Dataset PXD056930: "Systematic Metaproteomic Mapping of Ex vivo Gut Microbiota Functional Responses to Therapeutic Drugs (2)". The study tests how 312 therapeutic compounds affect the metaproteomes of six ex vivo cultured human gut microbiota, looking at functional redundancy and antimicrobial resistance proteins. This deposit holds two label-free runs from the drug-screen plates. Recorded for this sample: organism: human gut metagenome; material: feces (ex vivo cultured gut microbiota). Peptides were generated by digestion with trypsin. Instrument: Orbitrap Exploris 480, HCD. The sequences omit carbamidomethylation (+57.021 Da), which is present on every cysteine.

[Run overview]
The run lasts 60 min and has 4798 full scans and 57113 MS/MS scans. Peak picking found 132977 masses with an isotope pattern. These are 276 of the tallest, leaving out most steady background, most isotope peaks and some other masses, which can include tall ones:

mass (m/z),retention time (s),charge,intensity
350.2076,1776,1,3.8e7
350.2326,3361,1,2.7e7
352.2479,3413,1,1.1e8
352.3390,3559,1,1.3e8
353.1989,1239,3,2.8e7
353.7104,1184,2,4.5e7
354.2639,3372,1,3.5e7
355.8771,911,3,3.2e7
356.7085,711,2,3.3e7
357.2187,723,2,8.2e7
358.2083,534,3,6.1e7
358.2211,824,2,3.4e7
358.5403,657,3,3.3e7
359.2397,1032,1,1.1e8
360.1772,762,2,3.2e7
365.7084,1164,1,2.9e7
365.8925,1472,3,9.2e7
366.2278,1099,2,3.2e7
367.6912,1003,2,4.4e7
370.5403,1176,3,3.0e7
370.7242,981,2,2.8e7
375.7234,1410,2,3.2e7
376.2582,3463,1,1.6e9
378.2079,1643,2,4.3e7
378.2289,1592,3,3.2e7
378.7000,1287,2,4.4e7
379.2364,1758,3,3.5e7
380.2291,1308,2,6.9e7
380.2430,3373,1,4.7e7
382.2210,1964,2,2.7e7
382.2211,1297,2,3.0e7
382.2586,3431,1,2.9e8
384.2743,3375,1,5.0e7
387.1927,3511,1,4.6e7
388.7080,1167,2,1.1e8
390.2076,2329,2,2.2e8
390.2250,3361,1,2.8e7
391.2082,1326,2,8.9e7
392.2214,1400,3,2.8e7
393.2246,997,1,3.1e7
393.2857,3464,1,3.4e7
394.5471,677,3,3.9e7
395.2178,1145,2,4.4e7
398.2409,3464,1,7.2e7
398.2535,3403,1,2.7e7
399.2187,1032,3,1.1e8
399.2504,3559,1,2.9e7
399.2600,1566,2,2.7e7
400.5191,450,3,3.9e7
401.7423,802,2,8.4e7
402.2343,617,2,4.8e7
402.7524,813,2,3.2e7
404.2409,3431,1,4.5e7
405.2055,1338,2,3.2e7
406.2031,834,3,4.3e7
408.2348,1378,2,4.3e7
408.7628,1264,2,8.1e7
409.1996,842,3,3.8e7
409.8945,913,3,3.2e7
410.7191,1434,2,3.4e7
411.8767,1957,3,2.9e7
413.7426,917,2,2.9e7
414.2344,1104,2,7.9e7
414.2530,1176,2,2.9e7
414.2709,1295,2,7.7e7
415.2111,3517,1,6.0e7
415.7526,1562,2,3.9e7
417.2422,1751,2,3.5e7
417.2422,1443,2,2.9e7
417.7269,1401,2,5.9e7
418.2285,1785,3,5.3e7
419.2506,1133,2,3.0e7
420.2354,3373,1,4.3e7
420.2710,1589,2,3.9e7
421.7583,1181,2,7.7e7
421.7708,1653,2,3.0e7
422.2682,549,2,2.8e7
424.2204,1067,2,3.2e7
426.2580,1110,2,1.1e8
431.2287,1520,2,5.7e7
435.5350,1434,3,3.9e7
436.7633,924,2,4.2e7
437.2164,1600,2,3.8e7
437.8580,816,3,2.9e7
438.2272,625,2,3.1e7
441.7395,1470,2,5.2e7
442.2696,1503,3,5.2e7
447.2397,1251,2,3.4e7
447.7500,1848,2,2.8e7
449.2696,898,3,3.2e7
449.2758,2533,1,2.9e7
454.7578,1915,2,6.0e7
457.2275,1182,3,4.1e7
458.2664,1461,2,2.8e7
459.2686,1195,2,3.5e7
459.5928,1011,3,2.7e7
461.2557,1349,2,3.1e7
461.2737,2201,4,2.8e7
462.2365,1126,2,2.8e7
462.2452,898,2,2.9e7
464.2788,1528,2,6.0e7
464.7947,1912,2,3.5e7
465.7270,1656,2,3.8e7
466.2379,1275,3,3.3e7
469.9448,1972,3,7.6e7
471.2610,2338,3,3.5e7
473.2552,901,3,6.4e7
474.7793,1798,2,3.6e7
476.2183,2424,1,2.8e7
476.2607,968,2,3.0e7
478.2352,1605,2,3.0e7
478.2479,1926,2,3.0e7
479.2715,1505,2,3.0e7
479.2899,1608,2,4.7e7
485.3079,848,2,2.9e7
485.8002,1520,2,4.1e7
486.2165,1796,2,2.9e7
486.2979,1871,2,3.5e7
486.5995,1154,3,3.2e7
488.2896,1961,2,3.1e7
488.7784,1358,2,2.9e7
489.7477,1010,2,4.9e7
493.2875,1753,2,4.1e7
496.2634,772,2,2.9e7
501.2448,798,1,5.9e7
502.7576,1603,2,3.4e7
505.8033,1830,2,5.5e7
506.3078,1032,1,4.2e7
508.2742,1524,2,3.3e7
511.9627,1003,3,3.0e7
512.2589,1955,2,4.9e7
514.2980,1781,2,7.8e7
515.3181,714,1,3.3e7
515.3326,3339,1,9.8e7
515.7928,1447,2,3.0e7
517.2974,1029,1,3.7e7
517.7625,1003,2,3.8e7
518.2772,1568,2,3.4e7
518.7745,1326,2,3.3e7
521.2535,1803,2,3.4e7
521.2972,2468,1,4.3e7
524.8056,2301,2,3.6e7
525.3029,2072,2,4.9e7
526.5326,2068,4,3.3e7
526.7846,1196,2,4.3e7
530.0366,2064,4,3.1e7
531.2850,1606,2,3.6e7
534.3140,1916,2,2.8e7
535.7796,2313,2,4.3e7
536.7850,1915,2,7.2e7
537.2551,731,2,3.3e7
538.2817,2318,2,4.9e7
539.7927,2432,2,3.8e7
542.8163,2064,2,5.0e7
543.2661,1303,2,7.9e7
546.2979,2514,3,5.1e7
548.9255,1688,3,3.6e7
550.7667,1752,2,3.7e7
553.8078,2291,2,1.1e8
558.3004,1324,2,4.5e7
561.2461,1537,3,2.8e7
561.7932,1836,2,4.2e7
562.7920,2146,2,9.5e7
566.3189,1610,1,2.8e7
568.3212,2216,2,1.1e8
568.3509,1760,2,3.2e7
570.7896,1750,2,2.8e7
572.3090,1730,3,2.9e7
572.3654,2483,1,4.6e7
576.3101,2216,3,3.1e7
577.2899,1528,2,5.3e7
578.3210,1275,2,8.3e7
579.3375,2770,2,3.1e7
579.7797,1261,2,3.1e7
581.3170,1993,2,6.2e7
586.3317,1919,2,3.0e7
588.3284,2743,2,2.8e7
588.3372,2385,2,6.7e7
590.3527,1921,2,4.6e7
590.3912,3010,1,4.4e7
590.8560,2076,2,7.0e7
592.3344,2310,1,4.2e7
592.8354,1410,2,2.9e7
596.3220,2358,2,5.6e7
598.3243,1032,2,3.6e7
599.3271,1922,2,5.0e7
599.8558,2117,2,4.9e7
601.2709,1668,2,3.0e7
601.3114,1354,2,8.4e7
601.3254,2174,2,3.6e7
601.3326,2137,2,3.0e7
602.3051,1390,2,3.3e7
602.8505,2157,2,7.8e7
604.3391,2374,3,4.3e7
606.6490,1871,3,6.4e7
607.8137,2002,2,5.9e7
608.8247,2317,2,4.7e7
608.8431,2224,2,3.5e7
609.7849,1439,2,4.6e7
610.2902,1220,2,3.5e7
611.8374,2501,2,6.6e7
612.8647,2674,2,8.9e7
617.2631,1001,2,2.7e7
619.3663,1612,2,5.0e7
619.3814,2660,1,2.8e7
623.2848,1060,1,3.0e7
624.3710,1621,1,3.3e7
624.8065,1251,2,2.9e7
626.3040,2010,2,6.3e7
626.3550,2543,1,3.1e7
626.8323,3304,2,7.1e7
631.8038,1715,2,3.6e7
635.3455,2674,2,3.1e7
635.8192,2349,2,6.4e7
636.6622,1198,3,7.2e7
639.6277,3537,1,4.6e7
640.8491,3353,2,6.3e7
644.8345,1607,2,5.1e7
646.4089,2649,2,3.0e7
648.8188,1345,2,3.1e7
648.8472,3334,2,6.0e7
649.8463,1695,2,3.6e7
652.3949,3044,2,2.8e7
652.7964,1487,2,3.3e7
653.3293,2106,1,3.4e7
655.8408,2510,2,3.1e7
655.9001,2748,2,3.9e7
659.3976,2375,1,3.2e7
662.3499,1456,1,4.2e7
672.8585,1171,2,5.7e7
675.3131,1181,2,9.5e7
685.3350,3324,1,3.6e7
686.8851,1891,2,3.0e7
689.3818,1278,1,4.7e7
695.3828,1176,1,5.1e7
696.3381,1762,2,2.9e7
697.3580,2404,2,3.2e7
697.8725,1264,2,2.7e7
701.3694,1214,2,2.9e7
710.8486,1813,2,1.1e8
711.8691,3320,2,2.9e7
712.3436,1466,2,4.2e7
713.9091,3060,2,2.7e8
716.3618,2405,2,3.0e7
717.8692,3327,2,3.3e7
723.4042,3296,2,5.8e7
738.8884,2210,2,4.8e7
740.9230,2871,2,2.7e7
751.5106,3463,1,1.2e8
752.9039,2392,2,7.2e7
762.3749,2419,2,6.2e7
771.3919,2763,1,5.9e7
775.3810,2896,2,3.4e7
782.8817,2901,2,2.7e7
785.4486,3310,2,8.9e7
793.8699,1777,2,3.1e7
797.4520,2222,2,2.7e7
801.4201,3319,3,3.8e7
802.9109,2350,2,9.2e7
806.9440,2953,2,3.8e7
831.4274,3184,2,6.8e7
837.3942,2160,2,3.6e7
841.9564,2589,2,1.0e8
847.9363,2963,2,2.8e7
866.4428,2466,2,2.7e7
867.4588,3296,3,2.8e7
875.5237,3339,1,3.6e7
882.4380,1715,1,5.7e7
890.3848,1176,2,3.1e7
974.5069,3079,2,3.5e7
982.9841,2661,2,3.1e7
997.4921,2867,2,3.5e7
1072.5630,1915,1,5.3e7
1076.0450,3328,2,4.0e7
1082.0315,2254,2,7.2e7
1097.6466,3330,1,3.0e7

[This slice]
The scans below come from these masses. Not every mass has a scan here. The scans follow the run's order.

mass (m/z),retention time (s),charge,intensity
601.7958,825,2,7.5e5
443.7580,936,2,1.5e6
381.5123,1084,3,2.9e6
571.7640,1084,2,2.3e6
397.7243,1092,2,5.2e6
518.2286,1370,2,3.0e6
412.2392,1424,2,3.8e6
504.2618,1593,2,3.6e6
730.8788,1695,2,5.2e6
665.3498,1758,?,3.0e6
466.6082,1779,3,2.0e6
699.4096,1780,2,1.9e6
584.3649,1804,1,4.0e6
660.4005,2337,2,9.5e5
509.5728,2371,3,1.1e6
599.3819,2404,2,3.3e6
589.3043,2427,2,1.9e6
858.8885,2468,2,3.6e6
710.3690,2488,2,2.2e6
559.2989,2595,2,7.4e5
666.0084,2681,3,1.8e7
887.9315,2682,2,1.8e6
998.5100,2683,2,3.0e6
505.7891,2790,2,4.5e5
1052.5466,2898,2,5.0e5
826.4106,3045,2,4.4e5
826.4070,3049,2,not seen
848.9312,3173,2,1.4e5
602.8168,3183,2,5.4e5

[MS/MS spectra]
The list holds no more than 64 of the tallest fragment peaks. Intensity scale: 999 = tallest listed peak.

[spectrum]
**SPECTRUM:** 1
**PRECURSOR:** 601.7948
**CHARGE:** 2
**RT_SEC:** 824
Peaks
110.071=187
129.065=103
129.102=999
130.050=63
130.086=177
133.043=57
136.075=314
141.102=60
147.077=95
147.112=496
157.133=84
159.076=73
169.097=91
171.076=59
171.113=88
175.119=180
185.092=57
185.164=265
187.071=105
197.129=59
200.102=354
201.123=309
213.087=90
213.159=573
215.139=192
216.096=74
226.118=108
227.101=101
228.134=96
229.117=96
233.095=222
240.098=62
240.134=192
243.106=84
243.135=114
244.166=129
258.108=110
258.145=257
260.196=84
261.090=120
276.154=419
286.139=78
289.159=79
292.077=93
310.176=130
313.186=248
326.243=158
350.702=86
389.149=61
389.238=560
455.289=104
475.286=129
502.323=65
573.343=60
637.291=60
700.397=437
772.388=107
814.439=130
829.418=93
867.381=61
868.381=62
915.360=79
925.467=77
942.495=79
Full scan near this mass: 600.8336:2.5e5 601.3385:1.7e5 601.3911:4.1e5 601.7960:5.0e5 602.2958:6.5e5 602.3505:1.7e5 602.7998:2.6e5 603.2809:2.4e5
Possible sequences:
1. MEQNPQSQLK	fairly confident
Identified fragments:
y(1)-H2O+	129.102
y(1)+	147.112
y(6)+	700.397
a(2)+	233.095
y(1)-NH3+	130.086
y(7)+	814.439
y(4)+	475.286
b(2)+	261.090
y(6)++	350.702
y(2)+	260.196
y(8)+	942.495
y(8)-NH3+	925.467
b(3)+	389.149

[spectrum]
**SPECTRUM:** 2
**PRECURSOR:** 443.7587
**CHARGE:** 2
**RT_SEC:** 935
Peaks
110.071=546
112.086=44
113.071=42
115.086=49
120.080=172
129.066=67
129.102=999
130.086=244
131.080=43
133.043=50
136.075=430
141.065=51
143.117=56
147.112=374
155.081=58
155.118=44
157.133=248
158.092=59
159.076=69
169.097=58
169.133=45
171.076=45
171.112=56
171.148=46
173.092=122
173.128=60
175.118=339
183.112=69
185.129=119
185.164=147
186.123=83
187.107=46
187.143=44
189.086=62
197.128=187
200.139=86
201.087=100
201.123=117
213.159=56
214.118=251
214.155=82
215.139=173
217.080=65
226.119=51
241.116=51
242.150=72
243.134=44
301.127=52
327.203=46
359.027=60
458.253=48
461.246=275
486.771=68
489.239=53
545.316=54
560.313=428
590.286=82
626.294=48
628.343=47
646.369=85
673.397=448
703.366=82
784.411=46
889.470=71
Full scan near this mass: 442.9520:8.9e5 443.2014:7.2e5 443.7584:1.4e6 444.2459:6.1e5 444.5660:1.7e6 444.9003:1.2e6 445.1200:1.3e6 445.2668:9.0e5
Possible sequences:
1. GGVLVNTAR	confident
Identified fragments:
y(6)+	673.397
y(5)+	560.313
y(1)+	175.118
y(4)+	461.246
b(3)+	214.118
a(3)+	186.123
y(1)-NH3+	158.092
b(4)+	327.203
immonium R-NH3	112.086

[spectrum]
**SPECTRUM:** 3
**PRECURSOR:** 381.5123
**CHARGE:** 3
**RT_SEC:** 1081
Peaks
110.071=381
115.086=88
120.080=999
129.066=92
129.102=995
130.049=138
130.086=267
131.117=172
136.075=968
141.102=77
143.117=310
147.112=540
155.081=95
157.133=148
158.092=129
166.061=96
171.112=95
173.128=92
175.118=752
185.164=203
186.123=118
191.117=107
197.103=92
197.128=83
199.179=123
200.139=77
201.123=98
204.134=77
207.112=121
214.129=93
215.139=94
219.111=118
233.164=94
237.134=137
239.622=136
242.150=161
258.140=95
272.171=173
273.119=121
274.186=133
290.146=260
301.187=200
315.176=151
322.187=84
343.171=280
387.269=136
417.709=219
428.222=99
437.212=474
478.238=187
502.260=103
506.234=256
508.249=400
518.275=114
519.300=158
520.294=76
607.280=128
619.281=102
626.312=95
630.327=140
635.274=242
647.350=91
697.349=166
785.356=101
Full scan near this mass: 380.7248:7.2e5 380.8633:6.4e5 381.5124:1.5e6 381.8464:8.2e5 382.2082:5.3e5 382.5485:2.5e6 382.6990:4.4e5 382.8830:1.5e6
Possible sequences:
1. GREYEAFDR	confident
Identified fragments:
immonium F	120.080
immonium Y	136.075
y(1)+	175.118
y(3)+	437.212
y(4)+	508.249
b(3)+	343.171
y(2)+	290.146
b(4)+	506.234
b(5)+	635.274
a(4)+	478.238
a(3)+	315.176
y(1)-NH3+	158.092
a(5)+	607.280
y(2)-NH3+	273.119
y(3)++	219.111
y(5)-H2O+	619.281
b(2)+	214.129
b(2)-NH3+	197.103

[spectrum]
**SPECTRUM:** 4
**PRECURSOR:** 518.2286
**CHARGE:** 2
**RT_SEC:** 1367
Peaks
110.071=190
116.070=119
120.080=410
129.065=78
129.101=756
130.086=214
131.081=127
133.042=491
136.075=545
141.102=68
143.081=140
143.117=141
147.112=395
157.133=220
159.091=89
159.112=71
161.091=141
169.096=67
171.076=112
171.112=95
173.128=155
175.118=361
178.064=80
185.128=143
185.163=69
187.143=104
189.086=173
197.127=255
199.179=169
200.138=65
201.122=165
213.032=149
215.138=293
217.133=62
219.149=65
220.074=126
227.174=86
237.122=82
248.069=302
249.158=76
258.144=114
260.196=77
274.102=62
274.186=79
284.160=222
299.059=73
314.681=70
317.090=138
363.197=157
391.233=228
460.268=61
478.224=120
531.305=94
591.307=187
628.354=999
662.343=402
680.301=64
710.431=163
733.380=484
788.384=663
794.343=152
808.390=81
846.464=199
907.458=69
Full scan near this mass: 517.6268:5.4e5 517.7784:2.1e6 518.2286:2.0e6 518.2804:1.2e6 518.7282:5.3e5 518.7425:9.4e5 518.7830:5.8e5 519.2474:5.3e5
Possible sequences:
1. SCCPAWVR	confident
Identified fragments:
y(5)+	628.354
y(6)+	788.384
immonium C(cam)	133.042
y(1)+	175.118
b(2)+	248.069
a(2)+	220.074
y(4)+	531.305
immonium W	159.091
y(2)+	274.186
y(5)++	314.681
y(3)+	460.268

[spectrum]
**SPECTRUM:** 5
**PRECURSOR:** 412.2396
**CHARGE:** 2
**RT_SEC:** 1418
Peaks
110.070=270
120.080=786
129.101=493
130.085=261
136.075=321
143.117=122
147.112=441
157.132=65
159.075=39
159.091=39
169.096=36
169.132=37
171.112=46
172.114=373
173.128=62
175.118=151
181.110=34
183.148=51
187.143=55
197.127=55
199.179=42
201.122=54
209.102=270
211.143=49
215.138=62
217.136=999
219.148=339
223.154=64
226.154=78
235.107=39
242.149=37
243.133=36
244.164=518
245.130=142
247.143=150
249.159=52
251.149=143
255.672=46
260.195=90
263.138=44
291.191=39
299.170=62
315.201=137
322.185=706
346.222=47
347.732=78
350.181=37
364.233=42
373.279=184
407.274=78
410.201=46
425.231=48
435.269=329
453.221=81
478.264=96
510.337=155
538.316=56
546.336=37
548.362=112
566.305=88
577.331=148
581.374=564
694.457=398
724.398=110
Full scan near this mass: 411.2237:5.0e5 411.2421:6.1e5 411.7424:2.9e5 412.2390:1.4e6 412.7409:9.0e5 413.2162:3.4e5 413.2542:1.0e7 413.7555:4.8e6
Possible sequences:
1. VFVYAPK	fairly confident
Identified fragments:
immonium F	120.080
y(2)+	244.164
y(1)-H2O+	129.101
y(1)+	147.112
a(2)+	219.148
immonium Y	136.075
y(1)-NH3+	130.085
b(2)+	247.143
y(5)+	577.331
y(3)+	315.201
y(6)+	724.398
y(4)+	478.264
y(2)-H2O+	226.154

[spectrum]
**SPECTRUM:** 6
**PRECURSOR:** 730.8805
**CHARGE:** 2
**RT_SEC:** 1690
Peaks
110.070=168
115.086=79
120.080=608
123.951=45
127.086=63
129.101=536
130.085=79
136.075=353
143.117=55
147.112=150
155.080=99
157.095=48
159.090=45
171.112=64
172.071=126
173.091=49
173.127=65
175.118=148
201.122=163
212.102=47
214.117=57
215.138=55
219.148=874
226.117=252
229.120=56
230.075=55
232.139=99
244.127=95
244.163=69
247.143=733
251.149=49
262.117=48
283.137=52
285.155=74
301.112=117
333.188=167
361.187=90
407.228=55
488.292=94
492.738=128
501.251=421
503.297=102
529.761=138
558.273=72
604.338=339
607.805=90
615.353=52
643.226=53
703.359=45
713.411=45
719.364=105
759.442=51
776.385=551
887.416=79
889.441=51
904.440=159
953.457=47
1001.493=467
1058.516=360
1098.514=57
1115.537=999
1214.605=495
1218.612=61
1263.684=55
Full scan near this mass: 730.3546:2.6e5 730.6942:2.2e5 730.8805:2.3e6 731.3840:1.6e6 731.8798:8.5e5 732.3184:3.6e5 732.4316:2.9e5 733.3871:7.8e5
Possible sequences:
1. FVVGGPQGDTGLTGR	confident
Identified fragments:
y(12)+	1115.537
a(2)+	219.148
b(2)+	247.143
immonium F	120.080
y(8)+	776.385
int. VG-CO	129.101
y(13)+	1214.605
y(10)+	1001.493
y(10)++	501.251
y(11)+	1058.516
y(6)+	604.338
int. PQ	226.117
y(3)+	333.188
y(9)+	904.440
y(1)+	175.118
y(11)++	529.761
y(10)-NH3++	492.738
int. QGD	301.112
y(7)+	719.364
int. GP	155.080
y(2)+	232.139
y(13)++	607.805
y(9)-NH3+	887.416
y(12)++	558.273
int. GL	171.112
int. GP-CO	127.086
y(12)-NH3+	1098.514
int. VGG	214.117
int. LT	215.138
int. GL-CO	143.117
int. GPQ	283.137
int. VG	157.095
int. GGP	212.102

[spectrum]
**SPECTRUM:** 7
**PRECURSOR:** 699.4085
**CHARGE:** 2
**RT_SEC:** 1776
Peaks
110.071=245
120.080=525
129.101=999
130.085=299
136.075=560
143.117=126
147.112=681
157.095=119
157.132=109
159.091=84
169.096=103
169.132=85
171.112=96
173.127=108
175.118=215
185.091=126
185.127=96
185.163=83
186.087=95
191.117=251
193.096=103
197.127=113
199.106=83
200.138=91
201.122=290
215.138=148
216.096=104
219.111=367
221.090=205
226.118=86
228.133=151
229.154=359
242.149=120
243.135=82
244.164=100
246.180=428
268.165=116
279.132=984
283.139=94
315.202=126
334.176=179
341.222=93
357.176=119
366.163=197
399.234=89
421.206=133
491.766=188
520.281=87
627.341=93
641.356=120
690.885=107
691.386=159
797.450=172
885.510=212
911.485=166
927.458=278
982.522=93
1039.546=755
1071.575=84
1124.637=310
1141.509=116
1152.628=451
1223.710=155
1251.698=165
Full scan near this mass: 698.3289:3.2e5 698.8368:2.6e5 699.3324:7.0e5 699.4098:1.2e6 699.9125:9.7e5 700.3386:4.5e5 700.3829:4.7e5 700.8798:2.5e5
Possible sequences:
1. REELIGVNAGIVK	confident
Identified fragments:
y(1)-H2O+	129.101
b(10)+	1039.546
y(1)+	147.112
b(11)+	1152.628
y(2)+	246.180
y(2)-NH3+	229.154
a(11)+	1124.637
y(1)-NH3+	130.085
b(9)++	491.766
b(7)+	797.450
b(8)+	911.485
b(12)+	1251.698
p-NH3++ 13C	691.386
a(12)+	1223.710
int. AGI	242.149
b(5)+	641.356
p-NH3++	690.885
b(9)+	982.522
b(10)++	520.281

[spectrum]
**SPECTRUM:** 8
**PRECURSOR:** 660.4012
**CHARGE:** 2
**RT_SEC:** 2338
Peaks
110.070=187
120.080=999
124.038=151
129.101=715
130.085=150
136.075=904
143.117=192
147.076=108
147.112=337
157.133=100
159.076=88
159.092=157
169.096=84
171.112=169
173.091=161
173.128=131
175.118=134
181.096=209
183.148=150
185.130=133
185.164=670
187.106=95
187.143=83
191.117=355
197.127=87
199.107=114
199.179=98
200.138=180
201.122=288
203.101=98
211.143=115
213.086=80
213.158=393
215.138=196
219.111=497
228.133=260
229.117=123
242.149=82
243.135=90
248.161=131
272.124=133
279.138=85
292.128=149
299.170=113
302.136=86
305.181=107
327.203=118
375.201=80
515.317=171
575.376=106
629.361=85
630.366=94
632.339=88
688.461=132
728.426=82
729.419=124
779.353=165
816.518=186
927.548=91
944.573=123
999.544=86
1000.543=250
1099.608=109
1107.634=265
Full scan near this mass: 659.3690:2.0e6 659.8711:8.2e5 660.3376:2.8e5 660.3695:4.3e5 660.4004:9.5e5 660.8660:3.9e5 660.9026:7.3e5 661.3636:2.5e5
Possible sequences:
1. IVYQQLTLITK	confident
Identified fragments:
immonium Y	136.075
y(1)-H2O+	129.101
a(2)+	185.164
b(2)+	213.158
y(1)+	147.112
y(9)+	1107.634
y(7)+	816.518
y(1)-NH3+	130.085
y(6)+	688.461
y(2)+	248.161
y(8)+	944.573
y(5)+	575.376
y(8)-NH3+	927.548
b(5)+	632.339
Likely also present: FAVGDVVNPITGK, charge 2, m/z 658.86; its peaks: b(2)+ 219.111, y(3)+ 305.181, b(4)+ 375.201, y(5)+ 515.317, y(6)+ 629.361, y(7)+ 728.426, y(10)+ 999.544

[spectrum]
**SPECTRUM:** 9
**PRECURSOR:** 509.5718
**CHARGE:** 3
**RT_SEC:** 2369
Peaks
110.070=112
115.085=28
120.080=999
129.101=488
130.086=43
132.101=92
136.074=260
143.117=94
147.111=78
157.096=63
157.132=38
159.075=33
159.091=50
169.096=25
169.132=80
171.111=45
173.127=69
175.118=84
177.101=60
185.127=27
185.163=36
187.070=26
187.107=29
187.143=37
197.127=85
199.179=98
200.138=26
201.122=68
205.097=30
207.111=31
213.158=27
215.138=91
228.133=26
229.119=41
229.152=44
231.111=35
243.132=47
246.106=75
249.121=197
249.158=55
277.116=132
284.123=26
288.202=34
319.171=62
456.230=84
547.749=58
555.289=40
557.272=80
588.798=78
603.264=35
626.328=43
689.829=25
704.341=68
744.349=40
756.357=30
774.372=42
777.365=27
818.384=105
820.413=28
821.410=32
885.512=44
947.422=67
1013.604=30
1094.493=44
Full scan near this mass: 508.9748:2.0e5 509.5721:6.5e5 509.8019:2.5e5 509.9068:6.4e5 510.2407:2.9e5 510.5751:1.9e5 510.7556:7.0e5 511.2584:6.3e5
Possible sequences:
1. GVFEFENFTHGSR	confident
Identified fragments:
immonium F	120.080
a(2)+	129.101
int. FT	249.121
int. FE	277.116
immonium H	110.070
y(7)+	818.384
y(1)+	175.118
y(4)+	456.230
y(5)+	557.272
y(6)+	704.341
y(8)+	947.422
b(2)+	157.096
y(3)+	319.171
y(9)++	547.749
y(9)+	1094.493
int. FT-H2O	231.111
y(10)-H2O++	603.264

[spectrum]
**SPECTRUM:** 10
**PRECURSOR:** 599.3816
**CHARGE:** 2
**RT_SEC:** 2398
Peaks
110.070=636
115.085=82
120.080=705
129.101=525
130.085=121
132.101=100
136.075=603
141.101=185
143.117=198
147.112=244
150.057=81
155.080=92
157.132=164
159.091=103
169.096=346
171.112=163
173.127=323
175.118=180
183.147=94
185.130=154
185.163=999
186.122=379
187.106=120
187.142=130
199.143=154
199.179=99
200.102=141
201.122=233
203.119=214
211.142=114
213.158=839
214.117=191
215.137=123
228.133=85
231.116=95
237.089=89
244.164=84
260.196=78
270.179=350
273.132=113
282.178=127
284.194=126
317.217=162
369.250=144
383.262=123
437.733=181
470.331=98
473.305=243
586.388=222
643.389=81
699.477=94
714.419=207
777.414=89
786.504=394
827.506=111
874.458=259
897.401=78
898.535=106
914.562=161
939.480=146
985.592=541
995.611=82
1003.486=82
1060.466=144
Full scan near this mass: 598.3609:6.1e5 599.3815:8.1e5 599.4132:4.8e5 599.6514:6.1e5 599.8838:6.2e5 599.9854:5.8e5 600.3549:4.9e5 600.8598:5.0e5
Possible sequences:
1. VLAQSIIGVGLK	confident
Identified fragments:
a(2)+	185.163
b(2)+	213.158
y(10)+	985.592
y(1)-H2O+	129.101
y(8)+	786.504
int. IGV	270.179
y(1)+	147.112
y(5)+	473.305
y(6)+	586.388
int. GVG	214.117
y(3)+	317.217
y(9)+	914.562
b(3)+	284.194
int. IIGV	383.262
y(1)-NH3+	130.085
y(7)+	699.477
y(2)+	260.196

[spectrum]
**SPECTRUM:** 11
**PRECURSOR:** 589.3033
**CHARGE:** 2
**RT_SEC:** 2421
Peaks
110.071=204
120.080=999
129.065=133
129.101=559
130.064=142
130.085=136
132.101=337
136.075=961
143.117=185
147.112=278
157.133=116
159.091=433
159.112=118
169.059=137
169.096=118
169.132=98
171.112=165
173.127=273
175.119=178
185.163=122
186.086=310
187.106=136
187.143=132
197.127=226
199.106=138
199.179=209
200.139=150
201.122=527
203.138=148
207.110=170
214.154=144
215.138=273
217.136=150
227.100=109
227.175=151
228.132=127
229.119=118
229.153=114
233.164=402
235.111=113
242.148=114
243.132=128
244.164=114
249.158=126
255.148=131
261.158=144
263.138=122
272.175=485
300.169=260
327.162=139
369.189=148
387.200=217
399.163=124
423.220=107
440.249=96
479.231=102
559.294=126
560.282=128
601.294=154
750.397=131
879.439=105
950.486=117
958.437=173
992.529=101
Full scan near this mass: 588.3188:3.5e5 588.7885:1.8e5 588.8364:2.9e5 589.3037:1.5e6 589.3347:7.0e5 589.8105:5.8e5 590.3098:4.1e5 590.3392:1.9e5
Possible sequences:
1. QLTPHPWDAL	leaning
Identified fragments:
immonium W	159.091
y(1)+	132.101
immonium H	110.071
b(8)-NH3+	958.437
y(5)+	601.294
y(2)+	203.138
a(2)+	214.154
b(5)-NH3+	560.282
b(5)-H2O+	559.294
b(2)+	242.148
b(4)-NH3+	423.220
b(8)-H2O++	479.231
b(4)+	440.249

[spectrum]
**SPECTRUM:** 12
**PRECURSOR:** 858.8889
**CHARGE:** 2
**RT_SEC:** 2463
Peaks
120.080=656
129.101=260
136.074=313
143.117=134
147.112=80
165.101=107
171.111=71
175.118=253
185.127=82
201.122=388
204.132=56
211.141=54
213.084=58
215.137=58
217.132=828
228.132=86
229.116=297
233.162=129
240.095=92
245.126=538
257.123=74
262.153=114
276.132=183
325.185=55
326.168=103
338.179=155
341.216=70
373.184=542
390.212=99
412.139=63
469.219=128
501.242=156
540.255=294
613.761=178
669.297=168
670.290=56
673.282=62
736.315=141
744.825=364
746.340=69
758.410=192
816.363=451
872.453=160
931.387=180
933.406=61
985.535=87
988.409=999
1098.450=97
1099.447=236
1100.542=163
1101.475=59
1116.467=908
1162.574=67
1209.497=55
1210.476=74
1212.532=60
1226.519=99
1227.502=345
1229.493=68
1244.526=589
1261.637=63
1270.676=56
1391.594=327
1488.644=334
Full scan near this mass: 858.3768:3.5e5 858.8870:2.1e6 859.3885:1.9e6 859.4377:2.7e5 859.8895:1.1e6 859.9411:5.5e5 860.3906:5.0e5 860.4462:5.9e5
Possible sequences:
1. VEPFQQGDFEAMYR	confident
Identified fragments:
y(8)+	988.409
y(9)+	1116.467
int. PF-CO	217.132
immonium F	120.080
y(10)+	1244.526
int. PFQ	373.184
int. PF	245.126
y(6)+	816.363
a(2)+	201.122
y(12)++	744.825
y(10)-NH3+	1227.502
y(12)+	1488.644
y(11)+	1391.594
immonium Y	136.074
b(2)+	229.116
y(4)+	540.255
y(1)+	175.118
y(9)-NH3+	1099.447
int. FQ	276.132
y(7)+	931.387
y(10)-H2O++	613.761
y(5)+	669.297
int. PFQQ	501.242
y(2)+	338.179
y(12)-NH3++	736.315
y(3)+	469.219
b(3)+	326.168
y(10)-H2O+	1226.519
y(9)-H2O+	1098.450
int. QQ	257.123

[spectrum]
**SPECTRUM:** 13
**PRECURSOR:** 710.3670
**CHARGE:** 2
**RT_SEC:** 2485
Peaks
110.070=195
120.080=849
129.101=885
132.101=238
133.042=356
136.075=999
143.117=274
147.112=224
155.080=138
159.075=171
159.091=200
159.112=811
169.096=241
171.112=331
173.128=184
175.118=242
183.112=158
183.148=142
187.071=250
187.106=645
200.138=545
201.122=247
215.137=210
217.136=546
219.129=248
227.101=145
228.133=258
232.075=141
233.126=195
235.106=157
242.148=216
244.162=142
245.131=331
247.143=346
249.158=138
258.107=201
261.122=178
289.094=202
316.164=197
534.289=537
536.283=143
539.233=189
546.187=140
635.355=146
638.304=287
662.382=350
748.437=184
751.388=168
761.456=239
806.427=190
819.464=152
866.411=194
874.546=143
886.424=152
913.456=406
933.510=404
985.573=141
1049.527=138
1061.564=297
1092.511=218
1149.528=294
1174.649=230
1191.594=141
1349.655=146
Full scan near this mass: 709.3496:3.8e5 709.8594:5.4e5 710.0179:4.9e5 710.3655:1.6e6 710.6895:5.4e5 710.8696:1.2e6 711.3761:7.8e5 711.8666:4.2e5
Possible sequences:
1. ADACQIVKPAFSL	confident
Identified fragments:
immonium F	120.080
y(5)+	534.289
immonium C(cam)	133.042
y(6)+	662.382
b(2)+	187.071
y(2)+	219.129
y(2)-H2O+	201.122
y(7)+	761.456
y(1)+	132.101
b(3)+	258.107
a(2)+	159.075
y(8)+	874.546
y(9)-NH3+	985.573
b(5)+	546.187

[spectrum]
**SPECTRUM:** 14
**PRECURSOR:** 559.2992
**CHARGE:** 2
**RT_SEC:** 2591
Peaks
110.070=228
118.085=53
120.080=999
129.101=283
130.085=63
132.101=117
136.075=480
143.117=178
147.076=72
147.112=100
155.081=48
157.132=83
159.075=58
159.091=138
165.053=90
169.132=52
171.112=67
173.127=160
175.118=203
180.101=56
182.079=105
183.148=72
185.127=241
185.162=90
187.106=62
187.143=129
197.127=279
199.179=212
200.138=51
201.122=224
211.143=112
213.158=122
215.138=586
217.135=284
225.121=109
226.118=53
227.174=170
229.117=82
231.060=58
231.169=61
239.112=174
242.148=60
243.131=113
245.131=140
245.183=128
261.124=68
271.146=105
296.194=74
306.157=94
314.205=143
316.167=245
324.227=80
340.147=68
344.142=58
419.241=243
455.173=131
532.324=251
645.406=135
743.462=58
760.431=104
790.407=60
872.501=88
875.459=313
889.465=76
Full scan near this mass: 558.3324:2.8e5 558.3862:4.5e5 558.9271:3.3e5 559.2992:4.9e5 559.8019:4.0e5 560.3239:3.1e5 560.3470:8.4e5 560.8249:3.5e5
Possible sequences:
1. ELDDLIIMR	confident
Identified fragments:
a(2)+	215.138
y(7)+	875.459
y(4)+	532.324
y(3)+	419.241
y(1)+	175.118
y(5)+	645.406
b(4)-H2O+	455.173
b(2)+	243.131
b(2)-H2O+	225.121
y(6)+	760.431
y(2)+	306.157
b(3)-H2O+	340.147
int. LDD	344.142

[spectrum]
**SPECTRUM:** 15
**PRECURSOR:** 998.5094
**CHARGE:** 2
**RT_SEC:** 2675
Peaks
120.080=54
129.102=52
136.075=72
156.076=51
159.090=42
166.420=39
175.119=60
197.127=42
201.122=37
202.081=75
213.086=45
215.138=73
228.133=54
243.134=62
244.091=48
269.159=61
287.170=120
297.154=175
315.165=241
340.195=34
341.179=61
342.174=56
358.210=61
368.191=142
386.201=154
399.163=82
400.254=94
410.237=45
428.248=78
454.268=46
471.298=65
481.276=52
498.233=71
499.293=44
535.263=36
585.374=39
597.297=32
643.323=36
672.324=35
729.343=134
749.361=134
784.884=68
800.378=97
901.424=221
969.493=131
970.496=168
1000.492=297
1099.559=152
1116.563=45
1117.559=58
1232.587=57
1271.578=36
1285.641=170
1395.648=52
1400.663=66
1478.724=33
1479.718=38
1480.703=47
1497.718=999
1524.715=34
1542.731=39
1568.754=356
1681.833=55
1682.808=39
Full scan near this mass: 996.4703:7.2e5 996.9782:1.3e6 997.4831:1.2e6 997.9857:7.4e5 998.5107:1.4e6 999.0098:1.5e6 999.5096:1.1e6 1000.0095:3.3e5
Possible sequences:
1. GGSLIAPDWVVTAGHCISR	confident
Identified fragments:
y(13)+	1497.718
y(14)+	1568.754
y(9)+	1000.492
b(4)+	315.165
y(8)+	901.424
b(4)-H2O+	297.154
y(11)+	1285.641
y(10)+	1099.559
y(13)++	749.361
y(6)+	729.343
a(4)+	287.170
y(7)+	800.378
a(5)+	400.254
int. PDW	399.163
b(5)+	428.248
b(3)+	202.081
int. PDWV	498.233
y(14)++	784.884
y(12)+	1400.663
y(3)-NH3+	358.210
y(1)+	175.119
y(15)+	1681.833
b(6)-H2O+	481.276
y(13)-NH3+	1480.703
int. PD	213.086
b(5)-H2O+	410.237
immonium W	159.090
y(13)-H2O+	1479.718
int. SL	201.122
y(4)+	535.263
y(11)++	643.323
y(5)+	672.324
int. PDWVV	597.297

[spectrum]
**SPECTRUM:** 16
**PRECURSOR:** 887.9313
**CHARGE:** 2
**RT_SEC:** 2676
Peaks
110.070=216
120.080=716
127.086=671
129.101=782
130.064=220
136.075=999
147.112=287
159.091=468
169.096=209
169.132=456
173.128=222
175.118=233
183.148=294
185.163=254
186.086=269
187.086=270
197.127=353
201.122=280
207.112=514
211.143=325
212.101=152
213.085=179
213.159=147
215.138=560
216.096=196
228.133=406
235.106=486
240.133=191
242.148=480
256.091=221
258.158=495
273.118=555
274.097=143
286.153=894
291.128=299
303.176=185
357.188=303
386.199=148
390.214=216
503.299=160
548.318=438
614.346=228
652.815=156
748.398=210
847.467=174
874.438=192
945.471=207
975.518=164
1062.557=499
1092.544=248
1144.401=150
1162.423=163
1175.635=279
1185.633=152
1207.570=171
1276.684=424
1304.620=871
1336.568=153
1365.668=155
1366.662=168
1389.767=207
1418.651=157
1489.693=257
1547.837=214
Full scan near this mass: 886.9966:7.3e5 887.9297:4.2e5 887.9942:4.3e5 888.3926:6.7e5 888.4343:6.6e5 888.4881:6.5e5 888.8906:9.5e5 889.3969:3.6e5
Possible sequences:
1. VWANPDFANQELGWK	confident
Identified fragments:
b(2)+	286.153
y(11)+	1304.620
y(1)-H2O+	129.101
immonium F	120.080
a(2)+	258.158
immonium W	159.091
b(3)+	357.188
y(1)+	147.112
y(13)+	1489.693
y(9)+	1092.544
y(3)+	390.214
y(8)+	945.471
y(7)+	874.438
y(10)+	1207.570
y(4)+	503.299
y(12)+	1418.651
y(11)++	652.815

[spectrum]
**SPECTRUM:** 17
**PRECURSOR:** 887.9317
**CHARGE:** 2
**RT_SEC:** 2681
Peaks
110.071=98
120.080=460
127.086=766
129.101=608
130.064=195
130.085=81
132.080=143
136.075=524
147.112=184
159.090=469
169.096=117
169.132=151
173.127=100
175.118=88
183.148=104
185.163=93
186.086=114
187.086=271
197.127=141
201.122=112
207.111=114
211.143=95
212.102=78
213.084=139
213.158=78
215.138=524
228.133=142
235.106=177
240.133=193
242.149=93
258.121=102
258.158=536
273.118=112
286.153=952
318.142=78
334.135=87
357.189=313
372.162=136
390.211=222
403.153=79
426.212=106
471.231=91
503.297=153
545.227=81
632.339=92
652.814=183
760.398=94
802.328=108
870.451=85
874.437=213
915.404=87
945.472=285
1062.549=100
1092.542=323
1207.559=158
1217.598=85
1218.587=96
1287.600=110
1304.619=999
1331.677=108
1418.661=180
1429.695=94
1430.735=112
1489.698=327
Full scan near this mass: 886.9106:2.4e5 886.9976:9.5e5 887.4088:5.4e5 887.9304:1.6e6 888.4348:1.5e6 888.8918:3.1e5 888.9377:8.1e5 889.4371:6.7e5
Same precursor as scan 16 and at about the same time. The peaks in common include scan 16's y(7)+, y(8)+, y(9)+, y(10)+, y(11)+, y(11)++, y(12)+ and y(13)+.
Possible sequences:
1. VWANPDFANQELGWK	confident
Identified fragments:
y(11)+	1304.619
b(2)+	286.153
y(1)-H2O+	129.101
a(2)+	258.158
immonium W	159.090
immonium F	120.080
y(13)+	1489.698
y(9)+	1092.542
b(3)+	357.189
y(8)+	945.472
y(3)+	390.211
y(7)+	874.437
y(1)+	147.112
y(11)++	652.814
y(12)+	1418.661
y(10)+	1207.559
y(4)+	503.297
int. PD	213.084
int. WAN	372.162
int. AN	186.086
y(11)-NH3+	1287.600
int. WA	258.121
y(6)+	760.398
y(5)+	632.339
b(4)+	471.231
int. DFA	334.135
y(1)-NH3+	130.085
int. NP	212.102

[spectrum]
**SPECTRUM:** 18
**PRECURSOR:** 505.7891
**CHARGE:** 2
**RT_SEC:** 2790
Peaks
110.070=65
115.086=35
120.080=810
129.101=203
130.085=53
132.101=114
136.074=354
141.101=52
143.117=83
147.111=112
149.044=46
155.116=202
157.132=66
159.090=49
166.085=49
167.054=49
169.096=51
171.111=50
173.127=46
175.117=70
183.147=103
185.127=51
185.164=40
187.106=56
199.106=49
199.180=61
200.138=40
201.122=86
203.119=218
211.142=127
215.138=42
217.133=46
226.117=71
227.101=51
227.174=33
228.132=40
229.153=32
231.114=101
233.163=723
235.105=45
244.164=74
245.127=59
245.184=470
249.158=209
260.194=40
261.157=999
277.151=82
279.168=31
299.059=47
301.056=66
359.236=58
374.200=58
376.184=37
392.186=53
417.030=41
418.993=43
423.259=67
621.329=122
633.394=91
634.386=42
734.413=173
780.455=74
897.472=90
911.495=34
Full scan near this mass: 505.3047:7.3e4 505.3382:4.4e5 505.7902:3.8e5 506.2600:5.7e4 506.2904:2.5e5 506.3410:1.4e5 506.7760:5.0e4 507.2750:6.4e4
Possible sequences:
1. VMFPIYLK	fairly confident
Identified fragments:
immonium F	120.080
immonium Y	136.074
a(2)+	203.119
y(1)-H2O+	129.101
y(1)+	147.111
b(2)+	231.114
y(5)+	633.394
y(6)+	780.455
y(3)+	423.259
y(1)-NH3+	130.085
y(2)+	260.194
y(7)+	911.495

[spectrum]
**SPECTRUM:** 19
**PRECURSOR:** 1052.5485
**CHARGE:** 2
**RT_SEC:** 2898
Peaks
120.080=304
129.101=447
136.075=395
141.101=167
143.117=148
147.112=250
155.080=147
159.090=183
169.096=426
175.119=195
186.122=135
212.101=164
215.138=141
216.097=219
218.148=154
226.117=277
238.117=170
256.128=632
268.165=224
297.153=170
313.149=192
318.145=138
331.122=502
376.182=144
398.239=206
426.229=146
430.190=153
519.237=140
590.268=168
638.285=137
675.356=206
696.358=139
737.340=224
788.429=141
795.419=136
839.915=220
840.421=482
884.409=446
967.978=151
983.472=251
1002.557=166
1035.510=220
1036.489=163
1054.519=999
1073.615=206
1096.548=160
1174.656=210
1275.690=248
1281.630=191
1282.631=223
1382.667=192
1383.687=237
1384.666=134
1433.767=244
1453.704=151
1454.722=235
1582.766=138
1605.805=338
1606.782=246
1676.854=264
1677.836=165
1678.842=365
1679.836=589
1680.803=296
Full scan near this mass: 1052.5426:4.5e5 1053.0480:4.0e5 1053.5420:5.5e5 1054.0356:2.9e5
Possible sequences:
1. GLPASPGAATGQIVFFADDAAK	fairly confident
Identified fragments:
int. PAS	256.128
y(17)+ 13C	1679.836
y(1)-H2O+	129.101
y(8)+	884.409
y(17)+	1678.842
immonium F	120.080
int. PGA	226.117
y(9)+	983.472
y(1)+	147.112
b(3)+	268.165
y(7)+	737.340
y(12)+ 13C	1282.631
y(17)++	839.915
int. ASPG	313.149
y(13)+	1382.667
y(12)+	1281.630
int. PGAA	297.153
int. PAS-H2O	238.117
y(6)+	590.268
y(10)+	1096.548
y(2)+	218.148
y(14)+	1453.704
a(2)+	143.117
b(5)+	426.229
y(5)+	519.237

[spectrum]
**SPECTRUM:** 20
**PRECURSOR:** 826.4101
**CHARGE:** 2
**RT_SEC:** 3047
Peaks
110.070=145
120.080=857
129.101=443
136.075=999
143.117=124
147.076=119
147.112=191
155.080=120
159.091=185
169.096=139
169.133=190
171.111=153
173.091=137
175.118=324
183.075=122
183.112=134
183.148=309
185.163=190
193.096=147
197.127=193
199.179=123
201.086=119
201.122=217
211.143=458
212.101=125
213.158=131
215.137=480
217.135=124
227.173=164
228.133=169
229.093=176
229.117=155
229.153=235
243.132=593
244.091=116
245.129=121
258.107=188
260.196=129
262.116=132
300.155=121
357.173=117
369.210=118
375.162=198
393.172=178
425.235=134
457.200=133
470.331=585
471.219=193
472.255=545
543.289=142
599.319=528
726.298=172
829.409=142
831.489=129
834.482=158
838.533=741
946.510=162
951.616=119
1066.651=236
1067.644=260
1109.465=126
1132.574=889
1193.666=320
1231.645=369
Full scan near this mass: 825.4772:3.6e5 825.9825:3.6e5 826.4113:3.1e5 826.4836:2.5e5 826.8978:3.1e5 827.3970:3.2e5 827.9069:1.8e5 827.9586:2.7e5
Possible sequences:
1. EAGYVGEDIESILTR	tentative
2. EAGYVGEDIESLLTR	tentative
Identified fragments (top candidate):
immonium Y	136.075
y(10)+	1132.574
y(11)+	1231.645
y(1)+	175.118
b(3)+	258.107
y(8)+	946.510
a(2)+	173.091
y(7)+	831.489
b(2)-H2O+	183.075
b(2)+	201.086

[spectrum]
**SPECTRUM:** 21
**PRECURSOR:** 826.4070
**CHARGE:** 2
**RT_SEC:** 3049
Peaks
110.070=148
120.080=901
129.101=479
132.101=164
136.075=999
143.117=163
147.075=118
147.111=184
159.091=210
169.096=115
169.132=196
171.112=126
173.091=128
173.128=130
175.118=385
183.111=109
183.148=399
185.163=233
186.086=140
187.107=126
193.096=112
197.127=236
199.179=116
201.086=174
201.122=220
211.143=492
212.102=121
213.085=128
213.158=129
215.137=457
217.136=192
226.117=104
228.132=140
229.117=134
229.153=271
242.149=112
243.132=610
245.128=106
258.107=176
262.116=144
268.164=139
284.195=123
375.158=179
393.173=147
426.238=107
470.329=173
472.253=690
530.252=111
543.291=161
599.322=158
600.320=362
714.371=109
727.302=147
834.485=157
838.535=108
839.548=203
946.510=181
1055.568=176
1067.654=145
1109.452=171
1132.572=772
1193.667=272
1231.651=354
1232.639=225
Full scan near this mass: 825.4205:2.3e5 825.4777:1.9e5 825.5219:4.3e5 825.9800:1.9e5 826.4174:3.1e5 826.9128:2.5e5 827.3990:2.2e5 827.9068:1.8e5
Possible sequences:
1. EAGYVGEDIESILTR	doubtful
2. EAGYVGEDIESLLTR	doubtful
Identified fragments (top candidate):
immonium Y	136.075
y(10)+	1132.572
y(1)+	175.118
y(11)+	1231.651
y(8)+	946.510
b(3)+	258.107
b(2)+	201.086
a(2)+	173.091

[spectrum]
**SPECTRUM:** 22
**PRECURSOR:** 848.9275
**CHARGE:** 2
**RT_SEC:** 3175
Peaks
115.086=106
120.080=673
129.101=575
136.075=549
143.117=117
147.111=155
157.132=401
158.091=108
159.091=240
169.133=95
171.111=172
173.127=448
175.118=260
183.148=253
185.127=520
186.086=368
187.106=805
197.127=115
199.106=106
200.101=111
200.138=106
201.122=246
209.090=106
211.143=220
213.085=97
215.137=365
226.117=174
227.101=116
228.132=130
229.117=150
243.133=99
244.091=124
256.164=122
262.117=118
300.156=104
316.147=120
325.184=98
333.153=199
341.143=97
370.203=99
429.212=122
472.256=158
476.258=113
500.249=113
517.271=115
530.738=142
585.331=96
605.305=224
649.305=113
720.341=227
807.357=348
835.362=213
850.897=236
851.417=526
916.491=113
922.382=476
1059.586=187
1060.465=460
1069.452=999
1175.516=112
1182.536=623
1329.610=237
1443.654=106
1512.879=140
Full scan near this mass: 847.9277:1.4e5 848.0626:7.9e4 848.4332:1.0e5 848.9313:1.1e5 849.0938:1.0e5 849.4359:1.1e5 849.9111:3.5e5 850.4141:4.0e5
Possible sequences: no confident match

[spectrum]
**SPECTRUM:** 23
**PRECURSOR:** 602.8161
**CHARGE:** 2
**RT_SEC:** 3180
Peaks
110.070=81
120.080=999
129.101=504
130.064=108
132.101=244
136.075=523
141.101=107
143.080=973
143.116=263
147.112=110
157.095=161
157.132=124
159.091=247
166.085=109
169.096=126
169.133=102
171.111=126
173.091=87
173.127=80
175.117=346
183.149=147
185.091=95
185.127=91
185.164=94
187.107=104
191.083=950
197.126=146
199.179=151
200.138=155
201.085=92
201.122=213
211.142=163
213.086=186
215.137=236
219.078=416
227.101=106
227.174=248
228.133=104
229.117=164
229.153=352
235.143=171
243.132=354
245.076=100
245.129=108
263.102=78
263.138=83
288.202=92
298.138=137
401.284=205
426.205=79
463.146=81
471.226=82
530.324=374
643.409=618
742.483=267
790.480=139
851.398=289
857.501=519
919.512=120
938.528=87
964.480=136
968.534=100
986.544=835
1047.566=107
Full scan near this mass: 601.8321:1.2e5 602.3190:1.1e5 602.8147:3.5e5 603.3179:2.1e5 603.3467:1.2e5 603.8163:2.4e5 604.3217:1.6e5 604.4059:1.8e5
Possible sequences:
1. SMEDVLEILR	confident
Identified fragments:
a(2)+	191.083
y(8)+	986.544
y(5)+	643.409
y(7)+	857.501
b(2)+	219.078
y(4)+	530.324
y(1)+	175.117
y(6)+	742.483
y(3)+	401.284
y(8)-H2O+	968.534
y(2)+	288.202
b(4)+	463.146

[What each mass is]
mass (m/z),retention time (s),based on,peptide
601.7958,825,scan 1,MEQNPQSQLK
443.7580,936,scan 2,GGVLVNTAR
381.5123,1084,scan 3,GREYEAFDR
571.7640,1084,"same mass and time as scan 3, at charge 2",GREYEAFDR
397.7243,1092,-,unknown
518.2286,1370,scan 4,SCCPAWVR
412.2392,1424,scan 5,VFVYAPK
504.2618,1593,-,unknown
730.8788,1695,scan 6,FVVGGPQGDTGLTGR
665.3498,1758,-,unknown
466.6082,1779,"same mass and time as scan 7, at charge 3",REELIGVNAGIVK
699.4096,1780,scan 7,REELIGVNAGIVK
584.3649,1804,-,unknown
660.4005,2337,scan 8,IVYQQLTLITK
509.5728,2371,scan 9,GVFEFENFTHGSR
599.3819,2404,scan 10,VLAQSIIGVGLK
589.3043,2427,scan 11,QLTPHPWDAL (uncertain)
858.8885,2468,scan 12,VEPFQQGDFEAMYR
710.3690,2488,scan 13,ADACQIVKPAFSL
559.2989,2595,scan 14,ELDDLIIMR
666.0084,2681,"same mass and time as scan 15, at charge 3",GGSLIAPDWVVTAGHCISR
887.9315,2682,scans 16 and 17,VWANPDFANQELGWK
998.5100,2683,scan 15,GGSLIAPDWVVTAGHCISR
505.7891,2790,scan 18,VMFPIYLK
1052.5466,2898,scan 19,GLPASPGAATGQIVFFADDAAK
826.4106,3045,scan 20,EAGYVGEDIESILTR (I or L uncertain)
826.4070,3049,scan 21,EAGYVGEDIESILTR (only a guess)
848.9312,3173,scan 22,unknown
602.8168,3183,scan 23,SMEDVLEILR